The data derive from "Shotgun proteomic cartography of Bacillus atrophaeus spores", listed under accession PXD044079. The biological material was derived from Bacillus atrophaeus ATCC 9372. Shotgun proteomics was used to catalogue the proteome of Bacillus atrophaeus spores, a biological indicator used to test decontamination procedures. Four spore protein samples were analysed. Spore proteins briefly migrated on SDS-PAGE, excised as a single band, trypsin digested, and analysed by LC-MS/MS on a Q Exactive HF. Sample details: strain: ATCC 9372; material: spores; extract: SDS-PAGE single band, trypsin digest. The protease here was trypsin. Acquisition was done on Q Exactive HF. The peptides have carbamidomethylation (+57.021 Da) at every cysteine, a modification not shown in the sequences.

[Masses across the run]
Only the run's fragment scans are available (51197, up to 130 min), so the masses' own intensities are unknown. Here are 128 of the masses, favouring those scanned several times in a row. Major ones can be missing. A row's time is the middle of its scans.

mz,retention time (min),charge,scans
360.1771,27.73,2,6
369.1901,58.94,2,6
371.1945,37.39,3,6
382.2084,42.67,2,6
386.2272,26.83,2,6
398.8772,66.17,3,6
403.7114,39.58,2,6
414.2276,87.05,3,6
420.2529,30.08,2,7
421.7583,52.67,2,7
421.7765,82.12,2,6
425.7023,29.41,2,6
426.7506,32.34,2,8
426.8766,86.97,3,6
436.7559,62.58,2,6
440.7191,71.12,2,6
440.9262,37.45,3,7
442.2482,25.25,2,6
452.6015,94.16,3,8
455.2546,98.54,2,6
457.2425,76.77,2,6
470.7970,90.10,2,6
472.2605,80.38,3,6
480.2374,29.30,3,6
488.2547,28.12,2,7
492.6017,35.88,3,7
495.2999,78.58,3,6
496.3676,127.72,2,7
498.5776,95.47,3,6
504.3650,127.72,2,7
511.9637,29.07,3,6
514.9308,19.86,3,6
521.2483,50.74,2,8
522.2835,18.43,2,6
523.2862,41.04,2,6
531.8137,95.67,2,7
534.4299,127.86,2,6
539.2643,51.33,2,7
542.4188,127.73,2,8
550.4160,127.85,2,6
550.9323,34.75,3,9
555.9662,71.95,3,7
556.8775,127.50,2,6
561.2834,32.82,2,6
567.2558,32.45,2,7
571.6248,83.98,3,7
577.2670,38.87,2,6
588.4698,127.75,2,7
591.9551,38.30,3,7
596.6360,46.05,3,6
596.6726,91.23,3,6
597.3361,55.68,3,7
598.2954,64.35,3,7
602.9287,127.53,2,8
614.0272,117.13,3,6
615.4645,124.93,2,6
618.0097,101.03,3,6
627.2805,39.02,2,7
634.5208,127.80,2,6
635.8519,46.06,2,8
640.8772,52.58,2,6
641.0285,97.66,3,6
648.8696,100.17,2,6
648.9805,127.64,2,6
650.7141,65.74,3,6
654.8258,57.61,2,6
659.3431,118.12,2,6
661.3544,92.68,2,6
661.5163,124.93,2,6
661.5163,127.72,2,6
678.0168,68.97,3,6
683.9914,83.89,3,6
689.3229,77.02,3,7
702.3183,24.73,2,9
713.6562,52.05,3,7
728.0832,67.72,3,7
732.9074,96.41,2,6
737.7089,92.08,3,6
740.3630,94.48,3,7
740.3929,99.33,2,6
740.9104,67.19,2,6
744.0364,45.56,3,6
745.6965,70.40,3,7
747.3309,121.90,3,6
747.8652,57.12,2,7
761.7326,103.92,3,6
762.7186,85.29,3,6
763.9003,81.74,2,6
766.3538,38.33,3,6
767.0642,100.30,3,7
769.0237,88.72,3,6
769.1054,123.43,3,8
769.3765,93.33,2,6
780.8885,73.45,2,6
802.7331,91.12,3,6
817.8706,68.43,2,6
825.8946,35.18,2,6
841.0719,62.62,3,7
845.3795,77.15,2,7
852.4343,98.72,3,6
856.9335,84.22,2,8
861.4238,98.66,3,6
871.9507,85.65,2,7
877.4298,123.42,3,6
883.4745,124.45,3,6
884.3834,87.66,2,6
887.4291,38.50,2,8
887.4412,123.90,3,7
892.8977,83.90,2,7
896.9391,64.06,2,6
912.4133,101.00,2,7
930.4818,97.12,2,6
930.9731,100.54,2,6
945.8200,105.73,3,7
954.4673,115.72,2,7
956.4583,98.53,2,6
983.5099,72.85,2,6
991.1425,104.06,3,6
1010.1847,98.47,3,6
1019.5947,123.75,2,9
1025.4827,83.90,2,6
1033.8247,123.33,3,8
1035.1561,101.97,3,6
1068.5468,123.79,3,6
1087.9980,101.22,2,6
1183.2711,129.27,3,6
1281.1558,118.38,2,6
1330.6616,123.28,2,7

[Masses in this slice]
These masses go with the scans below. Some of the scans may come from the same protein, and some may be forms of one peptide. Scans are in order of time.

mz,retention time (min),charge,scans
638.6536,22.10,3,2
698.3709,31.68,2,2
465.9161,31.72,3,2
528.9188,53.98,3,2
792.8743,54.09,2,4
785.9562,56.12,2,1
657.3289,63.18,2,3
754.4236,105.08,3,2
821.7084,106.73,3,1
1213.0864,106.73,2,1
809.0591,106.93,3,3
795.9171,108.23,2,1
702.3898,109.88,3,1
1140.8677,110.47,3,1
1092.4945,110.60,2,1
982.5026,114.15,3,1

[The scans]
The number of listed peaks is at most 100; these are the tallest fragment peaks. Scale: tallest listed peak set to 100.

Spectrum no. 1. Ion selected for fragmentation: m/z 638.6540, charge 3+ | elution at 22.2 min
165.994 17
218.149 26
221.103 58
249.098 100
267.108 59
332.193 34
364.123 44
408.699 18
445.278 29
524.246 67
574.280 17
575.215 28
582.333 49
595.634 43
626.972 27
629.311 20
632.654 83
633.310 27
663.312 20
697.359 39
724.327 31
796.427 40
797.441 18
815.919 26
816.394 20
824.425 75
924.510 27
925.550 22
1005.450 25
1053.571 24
Annotated peaks:
218.149: y2
332.193: y3
445.278: y4
582.333: y5
697.359: y6
796.427: y7
1053.571: y9
824.425: y14^2+
595.634: y15^3+
267.108: b2
724.327: b6
815.919: y14-NH3^2+
249.098: b2-H2O
364.123: b3-H2O
632.654: p-H2O^3+
Likeliest peptide: EHDQTLHEKVDHLNAK
Assignment confidence: very high

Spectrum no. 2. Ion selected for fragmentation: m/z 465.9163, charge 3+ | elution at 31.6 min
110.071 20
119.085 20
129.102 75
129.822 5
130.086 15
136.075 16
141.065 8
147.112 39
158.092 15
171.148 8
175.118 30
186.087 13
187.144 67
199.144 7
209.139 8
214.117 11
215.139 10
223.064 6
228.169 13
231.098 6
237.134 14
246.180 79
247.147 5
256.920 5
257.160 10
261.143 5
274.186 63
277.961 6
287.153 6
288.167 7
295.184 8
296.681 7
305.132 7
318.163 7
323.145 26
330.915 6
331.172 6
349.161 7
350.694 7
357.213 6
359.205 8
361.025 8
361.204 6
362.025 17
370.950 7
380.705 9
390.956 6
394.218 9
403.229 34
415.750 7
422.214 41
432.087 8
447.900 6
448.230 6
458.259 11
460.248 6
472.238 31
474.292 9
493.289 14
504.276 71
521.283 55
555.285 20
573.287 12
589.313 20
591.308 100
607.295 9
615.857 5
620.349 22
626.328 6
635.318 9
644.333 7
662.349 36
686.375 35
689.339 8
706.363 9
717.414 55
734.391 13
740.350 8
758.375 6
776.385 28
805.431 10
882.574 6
Annotated peaks:
175.118: y1
274.186: y2
403.229: y3
504.276: y4
591.308: y5
662.349: y6
776.385: y7
186.087: b2
323.145: b3
422.214: b4
521.283: b5
261.143: b5^2+
620.349: b6
734.391: b7
805.431: b8
257.160: y2-NH3
287.153: y5-H2O^2+
644.333: y6-H2O
758.375: y7-H2O
305.132: b3-H2O
158.092: a2
394.218: a4
493.289: a5
171.148: internal VV-CO
199.144: internal VV
209.139: internal HV-CO
214.117: internal VN
231.098: internal TE
237.134: internal HV
110.071: immonium H
Likeliest peptide: GQHVVVNASTEVR
Assignment confidence: very high
Likely interfering peptide: TLKDIDVK (2+), giving y1 147.112, b2 215.139, y2 246.180, y3 361.204, b4 458.259, y4 474.292, y5 589.313, y6 717.414

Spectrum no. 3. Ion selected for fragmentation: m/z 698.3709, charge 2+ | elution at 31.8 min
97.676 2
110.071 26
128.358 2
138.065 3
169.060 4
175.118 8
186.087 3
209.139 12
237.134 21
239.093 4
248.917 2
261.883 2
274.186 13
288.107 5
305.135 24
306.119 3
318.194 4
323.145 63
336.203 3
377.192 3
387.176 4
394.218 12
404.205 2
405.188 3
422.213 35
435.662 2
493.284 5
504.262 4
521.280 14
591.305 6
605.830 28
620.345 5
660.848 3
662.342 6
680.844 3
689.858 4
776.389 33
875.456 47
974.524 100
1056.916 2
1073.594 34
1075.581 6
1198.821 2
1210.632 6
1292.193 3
Same neutral mass as scan 2, in a different charge state and at about the same time. Shared peaks include that scan's b4, b5, b6, y1, y2, y5, y6 and y7.
Annotated peaks:
175.118: y1
274.186: y2
591.305: y5
662.342: y6
776.389: y7
875.456: y8
974.524: y9
1073.594: y10
605.830: y11^2+
186.087: b2
323.145: b3
422.213: b4
521.280: b5
620.345: b6
660.848: y12-H2O^2+
169.060: b2-NH3
305.135: b3-H2O
306.119: b3-NH3
404.205: b4-H2O
405.188: b4-NH3
394.218: b8-H2O^2+
493.284: a5
689.858: p-NH3^2+
209.139: internal HV-CO
237.134: internal HV
336.203: internal HVV
110.071: immonium H
Likeliest peptide: GQHVVVNASTEVR
Assignment confidence: very high

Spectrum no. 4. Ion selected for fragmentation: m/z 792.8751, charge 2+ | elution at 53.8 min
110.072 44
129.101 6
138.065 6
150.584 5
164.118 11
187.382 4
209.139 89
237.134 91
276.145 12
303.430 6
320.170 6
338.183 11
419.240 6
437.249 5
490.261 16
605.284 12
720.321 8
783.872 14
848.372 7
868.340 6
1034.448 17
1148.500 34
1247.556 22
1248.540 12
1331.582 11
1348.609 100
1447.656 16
Annotated peaks:
490.261: y4
605.284: y5
720.321: y6
848.372: y7
1034.448: y8
1148.500: y9
1247.556: y10
1348.609: y11
1447.656: y12
237.134: b2
338.183: b3
437.249: b4
1331.582: y11-NH3
320.170: b3-H2O
419.240: b4-H2O
209.139: a2
783.872: p-H2O^2+
110.072: immonium H
Likeliest peptide: HVTVNWQDDEVSR
Assignment confidence: very high

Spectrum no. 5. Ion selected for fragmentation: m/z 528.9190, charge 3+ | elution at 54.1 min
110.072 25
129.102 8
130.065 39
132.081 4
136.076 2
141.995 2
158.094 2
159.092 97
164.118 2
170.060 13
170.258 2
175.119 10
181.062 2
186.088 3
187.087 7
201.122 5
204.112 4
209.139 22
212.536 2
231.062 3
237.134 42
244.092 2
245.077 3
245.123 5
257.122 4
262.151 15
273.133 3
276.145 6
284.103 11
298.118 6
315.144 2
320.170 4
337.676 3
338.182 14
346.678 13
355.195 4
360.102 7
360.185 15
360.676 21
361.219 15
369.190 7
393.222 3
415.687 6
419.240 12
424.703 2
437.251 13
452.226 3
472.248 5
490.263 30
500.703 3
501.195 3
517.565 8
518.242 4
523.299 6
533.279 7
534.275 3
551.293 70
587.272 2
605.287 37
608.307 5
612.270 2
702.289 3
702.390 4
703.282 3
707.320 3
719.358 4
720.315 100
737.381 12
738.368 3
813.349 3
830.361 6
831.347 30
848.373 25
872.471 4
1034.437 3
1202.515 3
The same neutral mass as scan 4, at another charge and at about the same time. The peaks in common include that scan's b2, b3, b4, y4, y5, y6 and y7.
Annotated peaks:
175.119: y1
262.151: y2
361.219: y3
490.263: y4
605.287: y5
720.315: y6
848.373: y7
237.134: b2
338.182: b3
437.251: b4
551.293: b5
369.190: b6^2+
158.094: y1-NH3
245.123: y2-NH3
472.248: y4-H2O
587.272: y5-H2O
703.282: y6-NH3
830.361: y7-H2O
831.347: y7-NH3
415.687: y7-H2O^2+
320.170: b3-H2O
419.240: b4-H2O
533.279: b5-H2O
719.358: b6-H2O
360.185: b6-H2O^2+
360.676: b6-NH3^2+
424.703: b7-NH3^2+
209.139: a2
523.299: a5
201.122: internal VT
231.062: internal DD
244.092: internal QD
245.077: internal DE
315.144: internal WQ
360.102: internal DDE
110.072: immonium H
159.092: immonium W
Likeliest peptide: HVTVNWQDDEVSR
Assignment confidence: very high

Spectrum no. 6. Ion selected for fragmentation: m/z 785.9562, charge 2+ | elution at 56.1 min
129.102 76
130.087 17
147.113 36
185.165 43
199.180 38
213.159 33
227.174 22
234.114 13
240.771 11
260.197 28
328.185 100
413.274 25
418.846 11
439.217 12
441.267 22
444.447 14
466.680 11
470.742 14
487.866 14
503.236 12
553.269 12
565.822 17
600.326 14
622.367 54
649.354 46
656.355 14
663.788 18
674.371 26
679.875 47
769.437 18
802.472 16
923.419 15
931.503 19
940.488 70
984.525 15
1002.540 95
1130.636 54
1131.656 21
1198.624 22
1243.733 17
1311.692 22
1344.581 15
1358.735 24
Annotated peaks:
147.113: y1
260.197: y2
674.371: y6
802.472: y7
931.503: y8
1002.540: y9
1130.636: y10
565.822: y10^2+
1243.733: y11
622.367: y11^2+
1358.735: y12
679.875: y12^2+
213.159: b2
328.185: b3
441.267: b4
769.437: b7
1198.624: b11
1311.692: b12
656.355: b12^2+
129.102: y1-H2O
130.087: y1-NH3
600.326: y5-NH3
984.525: y9-H2O
185.165: a2
413.274: a4
199.180: internal IL-CO
227.174: internal IL
Likeliest peptide: IVDIKAEKGEDILK
Assignment confidence: very high

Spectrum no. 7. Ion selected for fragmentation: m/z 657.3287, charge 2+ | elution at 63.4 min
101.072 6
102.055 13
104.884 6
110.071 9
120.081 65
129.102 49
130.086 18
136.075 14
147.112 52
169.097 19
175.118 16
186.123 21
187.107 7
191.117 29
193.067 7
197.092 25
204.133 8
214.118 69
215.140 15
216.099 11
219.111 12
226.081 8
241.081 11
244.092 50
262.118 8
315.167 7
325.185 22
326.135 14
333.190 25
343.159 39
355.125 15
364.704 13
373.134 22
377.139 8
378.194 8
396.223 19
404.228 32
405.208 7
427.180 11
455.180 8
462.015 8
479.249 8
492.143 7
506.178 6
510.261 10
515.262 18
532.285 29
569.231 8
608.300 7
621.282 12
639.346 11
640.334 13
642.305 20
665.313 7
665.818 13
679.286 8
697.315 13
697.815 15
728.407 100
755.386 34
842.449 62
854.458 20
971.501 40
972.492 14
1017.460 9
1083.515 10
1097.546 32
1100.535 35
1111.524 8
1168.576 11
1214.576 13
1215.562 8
Annotated peaks:
147.112: y1
333.190: y2
404.228: y3
532.285: y4
728.407: y6
364.704: y6^2+
842.449: y7
1100.535: y9
1214.576: y10
214.118: b2
343.159: b3
129.102: y1-H2O
130.086: y1-NH3
515.262: y4-NH3
1083.515: y9-NH3
197.092: b2-NH3
326.135: b3-NH3
455.180: b4-NH3
186.123: a2
315.167: a3
216.099: internal NE-CO
226.081: internal NE-H2O
244.092: internal NE
325.185: internal PVQ
355.125: internal NEE-H2O
373.134: internal NEE
396.223: internal PVQA
101.072: immonium Q
102.055: immonium E
Likeliest peptide: VNEENPVQAWK
Assignment confidence: very high

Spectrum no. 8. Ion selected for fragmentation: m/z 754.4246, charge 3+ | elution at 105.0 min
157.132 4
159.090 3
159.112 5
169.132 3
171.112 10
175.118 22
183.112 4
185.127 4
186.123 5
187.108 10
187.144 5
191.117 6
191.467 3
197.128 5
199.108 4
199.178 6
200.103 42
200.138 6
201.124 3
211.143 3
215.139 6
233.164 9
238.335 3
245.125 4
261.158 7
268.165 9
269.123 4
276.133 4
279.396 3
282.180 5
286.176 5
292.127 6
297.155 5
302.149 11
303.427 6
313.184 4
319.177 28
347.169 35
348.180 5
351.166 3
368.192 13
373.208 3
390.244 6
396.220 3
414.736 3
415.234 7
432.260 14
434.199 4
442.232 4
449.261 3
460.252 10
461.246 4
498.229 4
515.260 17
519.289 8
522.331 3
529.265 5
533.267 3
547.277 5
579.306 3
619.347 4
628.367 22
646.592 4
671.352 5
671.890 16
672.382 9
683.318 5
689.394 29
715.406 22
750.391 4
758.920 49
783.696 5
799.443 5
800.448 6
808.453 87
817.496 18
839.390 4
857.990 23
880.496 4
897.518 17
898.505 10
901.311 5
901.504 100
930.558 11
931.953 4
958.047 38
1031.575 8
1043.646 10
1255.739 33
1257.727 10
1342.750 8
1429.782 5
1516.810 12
Annotated peaks:
175.118: y1
390.244: y3
519.289: y4
689.394: y6
817.496: y7
930.558: y8
1043.646: y9
522.331: y9^2+
1255.739: y11
628.367: y11^2+
1342.750: y12
671.890: y12^2+
1429.782: y13
715.406: y13^2+
1516.810: y14
758.920: y14^2+
808.453: y15^2+
857.990: y16^2+
901.504: y17^2+
958.047: y18^2+
1031.575: y19^2+
200.103: b3
347.169: b4
460.252: b5
547.277: b6
800.448: y7-NH3
799.443: y15-H2O^2+
319.177: a4
432.260: a5
159.112: internal SV-CO
171.112: internal GI
183.112: internal IS-H2O
186.123: internal KG
187.108: internal SV
201.124: internal IS
233.164: internal FI-CO
261.158: internal FI
268.165: internal SVV-H2O
286.176: internal SVV
373.208: internal SVVS
Likeliest peptide: GAAFISVVSSSPDLLKGIESKR
Assignment confidence: very high

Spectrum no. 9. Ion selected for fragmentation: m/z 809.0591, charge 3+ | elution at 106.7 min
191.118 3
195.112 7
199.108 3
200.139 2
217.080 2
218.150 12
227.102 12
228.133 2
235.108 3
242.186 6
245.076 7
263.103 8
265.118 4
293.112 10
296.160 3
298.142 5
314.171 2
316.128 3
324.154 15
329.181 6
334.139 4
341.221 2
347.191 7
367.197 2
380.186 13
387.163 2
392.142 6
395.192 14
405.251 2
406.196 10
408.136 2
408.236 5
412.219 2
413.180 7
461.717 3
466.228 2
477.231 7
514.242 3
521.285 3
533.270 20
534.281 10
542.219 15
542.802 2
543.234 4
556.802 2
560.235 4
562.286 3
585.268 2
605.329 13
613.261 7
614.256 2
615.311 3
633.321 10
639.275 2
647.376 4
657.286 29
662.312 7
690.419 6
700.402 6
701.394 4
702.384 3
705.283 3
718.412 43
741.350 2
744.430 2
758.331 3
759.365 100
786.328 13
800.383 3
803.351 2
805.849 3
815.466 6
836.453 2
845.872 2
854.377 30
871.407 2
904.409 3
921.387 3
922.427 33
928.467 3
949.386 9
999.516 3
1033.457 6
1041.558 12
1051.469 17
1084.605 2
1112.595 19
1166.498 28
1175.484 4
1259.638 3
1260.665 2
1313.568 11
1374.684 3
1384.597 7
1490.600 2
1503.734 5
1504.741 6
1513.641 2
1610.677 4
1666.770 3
Annotated peaks:
218.150: y2
347.191: y3
533.270: y4
662.312: y5
759.365: y6
380.186: y6^2+
922.427: y7
461.717: y7^2+
1051.469: y8
1166.498: y9
1313.568: y10
657.286: y10^2+
1384.597: y11
1513.641: y12
805.849: y13^2+
854.377: y14^2+
242.186: b2
405.251: b3
647.376: b5
718.412: b6
815.466: b7
408.236: b7^2+
1041.558: b9
521.285: b9^2+
1112.595: b10
556.802: b10^2+
1374.684: b12
1503.734: b13
200.139: y2-H2O
329.181: y3-H2O
741.350: y6-H2O
904.409: y7-H2O
1033.457: y8-H2O
845.872: y14-NH3^2+
700.402: b6-H2O
690.419: a6
1084.605: a10
195.112: internal PP
199.108: internal PE-CO
217.080: internal DE-CO
227.102: internal PE
235.108: internal FD-CO
245.076: internal DE
263.103: internal FD
265.118: internal YE-CO
293.112: internal YE
296.160: internal ELA-H2O
314.171: internal ELA
316.128: internal EW
324.154: internal PPE
334.139: internal AFD
387.163: internal WEA
392.142: internal FDE
395.192: internal APPE
406.196: internal YEL
408.136: internal DEY
413.180: internal PEW
477.231: internal YELA
542.219: internal PEWE
560.235: internal PEAFD
613.261: internal PEWEA
1504.741: b13 iso1
Likeliest peptide: LKYELAPPEAFDEYPEWEAK
Assignment confidence: very high

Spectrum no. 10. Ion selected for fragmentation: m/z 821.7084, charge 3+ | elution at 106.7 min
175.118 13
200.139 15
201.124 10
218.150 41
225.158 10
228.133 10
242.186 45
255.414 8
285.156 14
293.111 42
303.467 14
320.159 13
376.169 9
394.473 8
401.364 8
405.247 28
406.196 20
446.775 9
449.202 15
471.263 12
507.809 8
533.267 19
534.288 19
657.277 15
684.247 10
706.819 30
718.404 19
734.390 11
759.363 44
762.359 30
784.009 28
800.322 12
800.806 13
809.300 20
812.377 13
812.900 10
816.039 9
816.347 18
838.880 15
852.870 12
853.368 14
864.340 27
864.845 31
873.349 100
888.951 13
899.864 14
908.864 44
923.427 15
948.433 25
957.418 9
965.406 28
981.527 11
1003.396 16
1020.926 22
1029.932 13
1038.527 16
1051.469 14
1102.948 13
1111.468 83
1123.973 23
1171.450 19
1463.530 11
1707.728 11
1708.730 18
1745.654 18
Relative to scan 9, this peptide measures about 37.95 Da heavier. The peaks in common include that scan's b2, b3, b6, y2, y4, y6, y8 and y10^2+. Moved by the same mass, divided by the ion's charge: scan 9's y14^2+ to 873.349.
Annotated peaks:
218.150: y2
533.267: y4
759.363: y6
1051.469: y8
657.277: y10^2+
873.349: y14^2+
908.864: y15^2+
965.406: y16^2+
1029.932: y17^2+
1111.468: y18^2+
784.009: y19^3+
242.186: b2
405.247: b3
534.288: b4
718.404: b6
706.819: b12^2+
852.870: b14^2+
200.139: y2-H2O
201.124: y2-NH3
864.340: y14-H2O^2+
864.845: y14-NH3^2+
899.864: y15-H2O^2+
1020.926: y17-H2O^2+
1102.948: y18-NH3^2+
225.158: b2-NH3
957.418: b16-NH3^2+
816.039: p-NH3^3+
293.111: internal YE
406.196: internal YEL
853.368: b14^2+ iso1
Likeliest peptide: LKYELAPPEAFDEYPEWEAK with a calcium ion in place of two protons (+37.947 Da); the site is not settled
Assignment confidence: high

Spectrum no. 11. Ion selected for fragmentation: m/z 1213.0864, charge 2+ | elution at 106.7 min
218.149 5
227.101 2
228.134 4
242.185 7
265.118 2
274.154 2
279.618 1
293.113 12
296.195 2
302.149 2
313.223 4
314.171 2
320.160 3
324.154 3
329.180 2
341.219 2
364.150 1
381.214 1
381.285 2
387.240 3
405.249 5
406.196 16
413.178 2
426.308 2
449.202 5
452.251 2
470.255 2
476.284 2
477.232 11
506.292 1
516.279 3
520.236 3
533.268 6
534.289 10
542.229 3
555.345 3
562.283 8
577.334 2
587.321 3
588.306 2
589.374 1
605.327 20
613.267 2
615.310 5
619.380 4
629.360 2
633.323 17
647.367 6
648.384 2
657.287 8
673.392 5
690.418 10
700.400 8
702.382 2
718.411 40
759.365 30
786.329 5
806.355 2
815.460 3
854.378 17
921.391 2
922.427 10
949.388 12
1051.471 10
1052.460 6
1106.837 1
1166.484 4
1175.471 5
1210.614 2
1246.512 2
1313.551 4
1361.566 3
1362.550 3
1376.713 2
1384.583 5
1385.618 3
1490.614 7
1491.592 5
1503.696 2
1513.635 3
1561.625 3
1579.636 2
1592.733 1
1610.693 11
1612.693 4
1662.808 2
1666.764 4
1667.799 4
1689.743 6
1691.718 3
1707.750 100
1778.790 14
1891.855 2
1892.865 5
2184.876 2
The same neutral mass as scan 9, in a different charge state and at about the same time. Recurring here: scan 9's y7, y8, y9, y10, y10^2+, y11, y12 and y14^2+.
Annotated peaks:
218.149: y2
533.268: y4
759.365: y6
922.427: y7
1051.471: y8
1166.484: y9
1313.551: y10
657.287: y10^2+
1384.583: y11
1513.635: y12
1610.693: y13
1707.750: y14
854.378: y14^2+
1778.790: y15
1891.855: y16
242.185: b2
405.249: b3
534.289: b4
647.367: b5
718.411: b6
815.460: b7
1892.865: b16
329.180: y3-H2O
1689.743: y14-H2O
387.240: b3-H2O
516.279: b4-H2O
629.360: b5-H2O
700.400: b6-H2O
506.292: a4
619.380: a5
690.418: a6
227.101: internal PE
265.118: internal YE-CO
293.113: internal YE
314.171: internal ELA
324.154: internal PPE
406.196: internal YEL
413.178: internal PEW
477.232: internal YELA
Likeliest peptide: LKYELAPPEAFDEYPEWEAK
Assignment confidence: very high

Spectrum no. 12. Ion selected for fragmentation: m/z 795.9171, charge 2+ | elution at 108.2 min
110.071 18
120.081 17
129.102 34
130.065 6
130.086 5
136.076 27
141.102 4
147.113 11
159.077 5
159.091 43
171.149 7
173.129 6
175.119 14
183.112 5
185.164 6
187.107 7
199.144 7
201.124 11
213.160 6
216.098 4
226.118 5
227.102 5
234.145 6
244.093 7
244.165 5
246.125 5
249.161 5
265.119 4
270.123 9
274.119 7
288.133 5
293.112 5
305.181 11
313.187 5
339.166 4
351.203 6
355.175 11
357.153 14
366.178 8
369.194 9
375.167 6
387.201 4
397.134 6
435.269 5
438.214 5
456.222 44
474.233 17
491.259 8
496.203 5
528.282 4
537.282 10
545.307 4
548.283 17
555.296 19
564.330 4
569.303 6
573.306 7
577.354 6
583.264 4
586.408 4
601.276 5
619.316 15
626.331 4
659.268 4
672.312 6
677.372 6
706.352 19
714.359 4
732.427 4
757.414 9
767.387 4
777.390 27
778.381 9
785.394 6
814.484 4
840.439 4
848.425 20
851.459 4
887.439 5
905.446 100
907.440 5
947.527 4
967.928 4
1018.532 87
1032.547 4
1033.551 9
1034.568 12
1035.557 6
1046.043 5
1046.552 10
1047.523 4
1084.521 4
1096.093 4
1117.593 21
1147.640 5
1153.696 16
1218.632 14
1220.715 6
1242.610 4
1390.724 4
Annotated peaks:
147.113: y1
234.145: y2
305.181: y3
491.259: y4
548.283: y5
619.316: y6
706.352: y7
777.390: y8
848.425: y9
905.446: y10
1018.532: y11
1117.593: y12
1218.632: y13
187.107: b2
474.233: b4
573.306: b5
129.102: y1-H2O
130.086: y1-NH3
887.439: y10-H2O
355.175: b3-H2O
456.222: b4-H2O
555.296: b5-H2O
545.307: a5
159.077: internal AS
173.129: internal TV-CO
183.112: internal TV-H2O
185.164: internal VI-CO
201.124: internal TV
213.160: internal VI
216.098: internal SAG
246.125: internal SW-CO
270.123: internal WT-H2O
274.119: internal SW
288.133: internal WT
313.187: internal IGAA
357.153: internal SWT-H2O
369.194: internal WTV-H2O
375.167: internal SWT
387.201: internal WTV
159.091: immonium W
Likeliest peptide: VSWTVIGAASAGWASK
Assignment confidence: very high

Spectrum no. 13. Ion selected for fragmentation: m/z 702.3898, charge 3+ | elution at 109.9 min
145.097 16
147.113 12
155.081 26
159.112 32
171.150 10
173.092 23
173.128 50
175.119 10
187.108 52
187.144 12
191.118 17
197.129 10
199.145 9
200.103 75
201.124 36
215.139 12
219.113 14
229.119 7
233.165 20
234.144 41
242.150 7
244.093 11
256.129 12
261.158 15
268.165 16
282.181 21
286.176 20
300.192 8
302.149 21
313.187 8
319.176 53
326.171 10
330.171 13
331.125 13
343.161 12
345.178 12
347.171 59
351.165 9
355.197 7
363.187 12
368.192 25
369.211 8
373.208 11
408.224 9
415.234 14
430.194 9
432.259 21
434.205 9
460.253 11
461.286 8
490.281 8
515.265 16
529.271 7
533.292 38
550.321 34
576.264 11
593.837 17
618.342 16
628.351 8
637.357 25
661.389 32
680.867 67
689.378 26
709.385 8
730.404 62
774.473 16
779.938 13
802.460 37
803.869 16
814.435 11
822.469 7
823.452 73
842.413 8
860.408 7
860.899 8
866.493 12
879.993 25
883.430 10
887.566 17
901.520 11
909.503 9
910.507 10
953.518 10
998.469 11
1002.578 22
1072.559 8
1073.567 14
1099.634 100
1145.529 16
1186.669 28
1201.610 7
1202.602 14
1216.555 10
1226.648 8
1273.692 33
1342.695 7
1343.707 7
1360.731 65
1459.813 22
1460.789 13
Compared with scan 8, this peptide measures about 156.10 Da lighter. The peaks in common include scan 8's b3, b4 and b5. Moved by the same mass: that scan's y3 to 234.144 (y2 here), y4 to 363.187 (y3 here), y6 to 533.292 (y5 here), y7 to 661.389 (y6 here), y11 to 1099.634 (y10 here).
Annotated peaks:
147.113: y1
234.144: y2
363.187: y3
533.292: y5
661.389: y6
774.473: y7
1002.578: y9
1099.634: y10
550.321: y10^2+
1186.669: y11
593.837: y11^2+
1273.692: y12
637.357: y12^2+
1360.731: y13
680.867: y13^2+
1459.813: y14
730.404: y14^2+
779.938: y15^2+
823.452: y16^2+
879.993: y17^2+
953.518: y18^2+
200.103: b3
347.171: b4
460.253: b5
345.178: y3-H2O
173.092: y3-H2O^2+
1343.707: y13-NH3
529.271: b6-H2O
628.351: b7-H2O
814.435: b9-H2O
319.176: a4
432.259: a5
159.112: internal SV-CO
171.150: internal VV-CO
173.128: internal IS-CO
187.108: internal SV
191.118: internal AF-CO
199.145: internal VV
201.124: internal IS
219.113: internal AF
229.119: internal DL
233.165: internal FI-CO
261.158: internal FI
268.165: internal SVV-H2O
282.181: internal ISV-H2O
286.176: internal SVV
300.192: internal ISV
326.171: internal PDL
373.208: internal SVVS
Likeliest peptide: GAAFISVVSSSPDLLKGIESK
Assignment confidence: very high
Likely interfering peptide: TNDVAGDGTTTATVLAQAMIR (3+), giving y1 175.119, b3 331.125, b4 430.194, y4 490.281, y5 618.342, y6 689.378, y7 802.460

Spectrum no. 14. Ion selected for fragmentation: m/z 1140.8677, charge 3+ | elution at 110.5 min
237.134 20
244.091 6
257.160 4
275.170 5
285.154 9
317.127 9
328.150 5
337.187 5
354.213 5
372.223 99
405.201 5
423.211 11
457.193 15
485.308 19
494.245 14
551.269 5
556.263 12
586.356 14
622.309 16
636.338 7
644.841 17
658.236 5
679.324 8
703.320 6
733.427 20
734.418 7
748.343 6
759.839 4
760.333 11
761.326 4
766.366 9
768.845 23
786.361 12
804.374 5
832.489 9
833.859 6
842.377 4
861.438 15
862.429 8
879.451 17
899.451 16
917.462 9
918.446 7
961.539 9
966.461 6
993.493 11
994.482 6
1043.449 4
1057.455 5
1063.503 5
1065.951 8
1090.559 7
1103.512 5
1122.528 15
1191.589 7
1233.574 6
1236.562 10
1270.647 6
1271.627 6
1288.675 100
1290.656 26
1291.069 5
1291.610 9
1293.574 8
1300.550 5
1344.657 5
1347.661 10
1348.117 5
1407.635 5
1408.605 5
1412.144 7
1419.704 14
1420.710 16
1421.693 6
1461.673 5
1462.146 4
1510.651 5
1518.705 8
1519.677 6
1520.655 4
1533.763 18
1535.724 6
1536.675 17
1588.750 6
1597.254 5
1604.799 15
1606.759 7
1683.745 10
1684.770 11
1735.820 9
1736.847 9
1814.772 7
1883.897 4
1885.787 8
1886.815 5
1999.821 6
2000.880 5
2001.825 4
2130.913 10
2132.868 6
Annotated peaks:
275.170: y2
372.223: y3
485.308: y4
586.356: y5
733.427: y6
832.489: y7
961.539: y8
1090.559: y9
1288.675: y11
644.841: y11^2+
1419.704: y12
1533.763: y13
1604.799: y14
1735.820: y15
1063.503: y18^2+
237.134: b2
423.211: b3
494.245: b4
551.269: b5
622.309: b6
679.324: b7
766.366: b8
879.451: b9
993.493: b10
1122.528: b11
1236.562: b12
1293.574: b13
1407.635: b14
1536.675: b15
768.845: b15^2+
1683.745: b16
842.377: b16^2+
1814.772: b17
2130.913: b20
1065.951: b20^2+
257.160: y2-H2O
354.213: y3-H2O
1270.647: y11-H2O
1271.627: y11-NH3
636.338: y11-NH3^2+
405.201: b3-H2O
748.343: b8-H2O
861.438: b9-H2O
1519.677: b15-NH3
759.839: b15-H2O^2+
760.333: b15-NH3^2+
833.859: b16-NH3^2+
1057.455: b20-NH3^2+
1408.605: b26-NH3^2+
244.091: internal NE
317.127: internal MAN
328.150: internal PTE
457.193: internal PTEE
556.263: internal PTEEV
1420.710: y12 iso1
Likeliest peptide: HVWAGAGSINENGNEFMANMPTEEVFTLPQK picked at isotope +2
Assignment confidence: very high

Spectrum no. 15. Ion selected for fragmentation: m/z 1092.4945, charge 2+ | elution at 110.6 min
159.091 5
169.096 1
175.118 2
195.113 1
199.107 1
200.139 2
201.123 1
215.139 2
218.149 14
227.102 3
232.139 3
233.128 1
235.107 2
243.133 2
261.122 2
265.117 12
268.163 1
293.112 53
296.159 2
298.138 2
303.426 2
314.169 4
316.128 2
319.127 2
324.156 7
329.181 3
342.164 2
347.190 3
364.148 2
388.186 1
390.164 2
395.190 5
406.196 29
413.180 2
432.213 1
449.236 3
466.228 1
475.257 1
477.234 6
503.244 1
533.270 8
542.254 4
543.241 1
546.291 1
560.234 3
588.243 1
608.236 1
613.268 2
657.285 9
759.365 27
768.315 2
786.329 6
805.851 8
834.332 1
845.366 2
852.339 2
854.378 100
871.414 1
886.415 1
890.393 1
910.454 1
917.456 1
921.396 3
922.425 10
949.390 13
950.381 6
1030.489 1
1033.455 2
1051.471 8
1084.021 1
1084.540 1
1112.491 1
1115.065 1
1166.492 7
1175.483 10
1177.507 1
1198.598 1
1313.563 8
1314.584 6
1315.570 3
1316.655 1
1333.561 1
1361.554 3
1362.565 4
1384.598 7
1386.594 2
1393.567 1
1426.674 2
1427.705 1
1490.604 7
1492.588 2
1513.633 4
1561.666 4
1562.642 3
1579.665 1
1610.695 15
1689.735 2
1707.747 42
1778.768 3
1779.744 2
Against scan 9, the neutral mass is about 241.18 Da lighter. Recurring here: scan 9's y8, y9, y10, y10^2+, y11, y12, y13^2+ and y14^2+. Shifted by that mass: that scan's b5 to 406.196 (b3 here), b6 to 477.234 (b4 here), b10 to 871.414 (b8 here).
Annotated peaks:
218.149: y2
347.190: y3
533.270: y4
759.365: y6
922.425: y7
1051.471: y8
1166.492: y9
1313.563: y10
657.285: y10^2+
1384.598: y11
1513.633: y12
1610.695: y13
805.851: y13^2+
1707.747: y14
854.378: y14^2+
1778.768: y15
293.112: b2
406.196: b3
477.234: b4
871.414: b8
200.139: y2-H2O
201.123: y2-NH3
329.181: y3-H2O
1033.455: y8-H2O
1689.735: y14-H2O
845.366: y14-H2O^2+
388.186: b3-H2O
265.117: a2
449.236: a4
169.096: internal AP
195.113: internal PP
199.107: internal PE-CO
215.139: internal EL-CO
227.102: internal PE
233.128: internal YP-CO
243.133: internal EL
261.122: internal YP
296.159: internal ELA-H2O
298.138: internal PEA
314.169: internal ELA
316.128: internal EW
324.156: internal PPE
390.164: internal EYP
395.190: internal APPE
413.180: internal PEW
560.234: internal PEAFD
159.091: immonium W
Likeliest peptide: YELAPPEAFDEYPEWEAK
Assignment confidence: very high

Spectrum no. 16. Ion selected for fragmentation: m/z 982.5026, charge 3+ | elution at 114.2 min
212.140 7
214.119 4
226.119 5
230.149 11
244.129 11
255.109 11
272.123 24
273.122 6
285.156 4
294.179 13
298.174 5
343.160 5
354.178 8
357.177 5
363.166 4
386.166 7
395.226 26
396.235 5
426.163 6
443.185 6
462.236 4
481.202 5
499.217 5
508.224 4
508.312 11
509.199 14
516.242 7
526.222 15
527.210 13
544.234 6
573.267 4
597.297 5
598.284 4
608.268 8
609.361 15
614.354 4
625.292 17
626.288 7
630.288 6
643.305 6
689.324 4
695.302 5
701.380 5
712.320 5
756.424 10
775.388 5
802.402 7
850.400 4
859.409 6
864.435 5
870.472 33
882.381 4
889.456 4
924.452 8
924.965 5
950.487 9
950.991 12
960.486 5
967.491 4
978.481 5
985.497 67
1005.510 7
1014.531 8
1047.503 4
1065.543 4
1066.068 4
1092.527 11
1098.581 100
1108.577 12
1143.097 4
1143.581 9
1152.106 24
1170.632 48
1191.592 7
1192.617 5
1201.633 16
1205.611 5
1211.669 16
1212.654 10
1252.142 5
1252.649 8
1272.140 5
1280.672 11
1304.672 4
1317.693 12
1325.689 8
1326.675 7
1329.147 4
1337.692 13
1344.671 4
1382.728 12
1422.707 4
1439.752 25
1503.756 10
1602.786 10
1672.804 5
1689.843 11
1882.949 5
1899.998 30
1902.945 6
Annotated peaks:
294.179: y2
395.226: y3
508.312: y4
609.361: y5
756.424: y6
870.472: y7
985.497: y8
1098.581: y9
1211.669: y10
1325.689: y11
1382.728: y12
1439.752: y13
1602.786: y14
1689.843: y15
1899.998: y17
950.487: y17^2+
1014.531: y18^2+
1108.577: y20^2+
1152.106: y21^2+
1201.633: y22^2+
1252.142: y23^2+
1280.672: y24^2+
1337.692: y25^2+
272.123: b3
386.166: b4
443.185: b5
544.234: b6
643.305: b7
1143.581: b12
924.452: b19^2+
1326.675: b26^2+
967.491: y8-H2O
1422.707: y13-NH3
1672.804: y15-NH3
1882.949: y17-NH3
1143.097: y21-H2O^2+
1192.617: y22-H2O^2+
1272.140: y24-NH3^2+
426.163: b5-NH3
526.222: b6-H2O
527.210: b6-NH3
625.292: b7-H2O
626.288: b7-NH3
712.320: b8-H2O
859.409: b18-NH3^2+
244.129: a3
516.242: a6
212.140: internal TK-H2O
214.119: internal VN
230.149: internal TK
285.156: internal GNI
298.174: internal PLS
343.160: internal IDN
950.991: y17^2+ iso1
1252.649: y23^2+ iso1
Likeliest peptide: DGVNGTVSSTKPLSYGGNIIDNFTLTFK
Assignment confidence: very high
Likely interfering peptide: SFAGVDAFPIALATNDVEK (2+), giving b4 363.166, b5 462.236, y8 889.456, y11 1170.632, y14 1503.756

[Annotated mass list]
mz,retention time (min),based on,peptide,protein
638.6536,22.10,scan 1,EHDQTLHEKVDHLNAK,Aminopeptidase (A0ABM5LW09)
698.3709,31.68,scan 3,GQHVVVNASTEVR,Aminopeptidase (A0ABM5LW09)
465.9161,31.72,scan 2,GQHVVVNASTEVR,Aminopeptidase (A0ABM5LW09)
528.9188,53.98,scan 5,HVTVNWQDDEVSR,Aminopeptidase (A0ABM5LW09)
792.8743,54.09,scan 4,HVTVNWQDDEVSR,Aminopeptidase (A0ABM5LW09)
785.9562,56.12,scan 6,IVDIKAEKGEDILK,Aminopeptidase (A0ABM5LW09)
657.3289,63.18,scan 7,VNEENPVQAWK,Aminopeptidase (A0ABM5LW09)
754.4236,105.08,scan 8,GAAFISVVSSSPDLLKGIESKR,Aminopeptidase (A0ABM5LW09)
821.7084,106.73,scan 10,"LKYELAPPEAFDEYPEWEAK, carrying a calcium ion in place of two protons (+37.947 Da) at an undetermined site",Aminopeptidase (A0ABM5LW09)
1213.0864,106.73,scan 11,LKYELAPPEAFDEYPEWEAK,Aminopeptidase (A0ABM5LW09)
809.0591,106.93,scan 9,LKYELAPPEAFDEYPEWEAK,Aminopeptidase (A0ABM5LW09)
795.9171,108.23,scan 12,VSWTVIGAASAGWASK,Aminopeptidase (A0ABM5LW09)
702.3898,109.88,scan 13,GAAFISVVSSSPDLLKGIESK,Aminopeptidase (A0ABM5LW09)
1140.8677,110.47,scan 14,HVWAGAGSINENGNEFMANMPTEEVFTLPQK picked at isotope +2,Aminopeptidase (A0ABM5LW09)
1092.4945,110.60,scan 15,YELAPPEAFDEYPEWEAK,Aminopeptidase (A0ABM5LW09)
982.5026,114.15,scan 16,DGVNGTVSSTKPLSYGGNIIDNFTLTFK,Aminopeptidase (A0ABM5LW09)

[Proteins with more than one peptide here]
- Scans 1, 2, 3, 4, 5, 6, 7, 8, 9, 10, 11, 12, 13, 14, 15 and 16: 12 peptides of Aminopeptidase (BATR1942_04990, A0ABM5LW09). These scans cover residues 25-37, 54-86, 95-116, 140-155, 179-205, 227-285 and 289-302 of its 410 residues.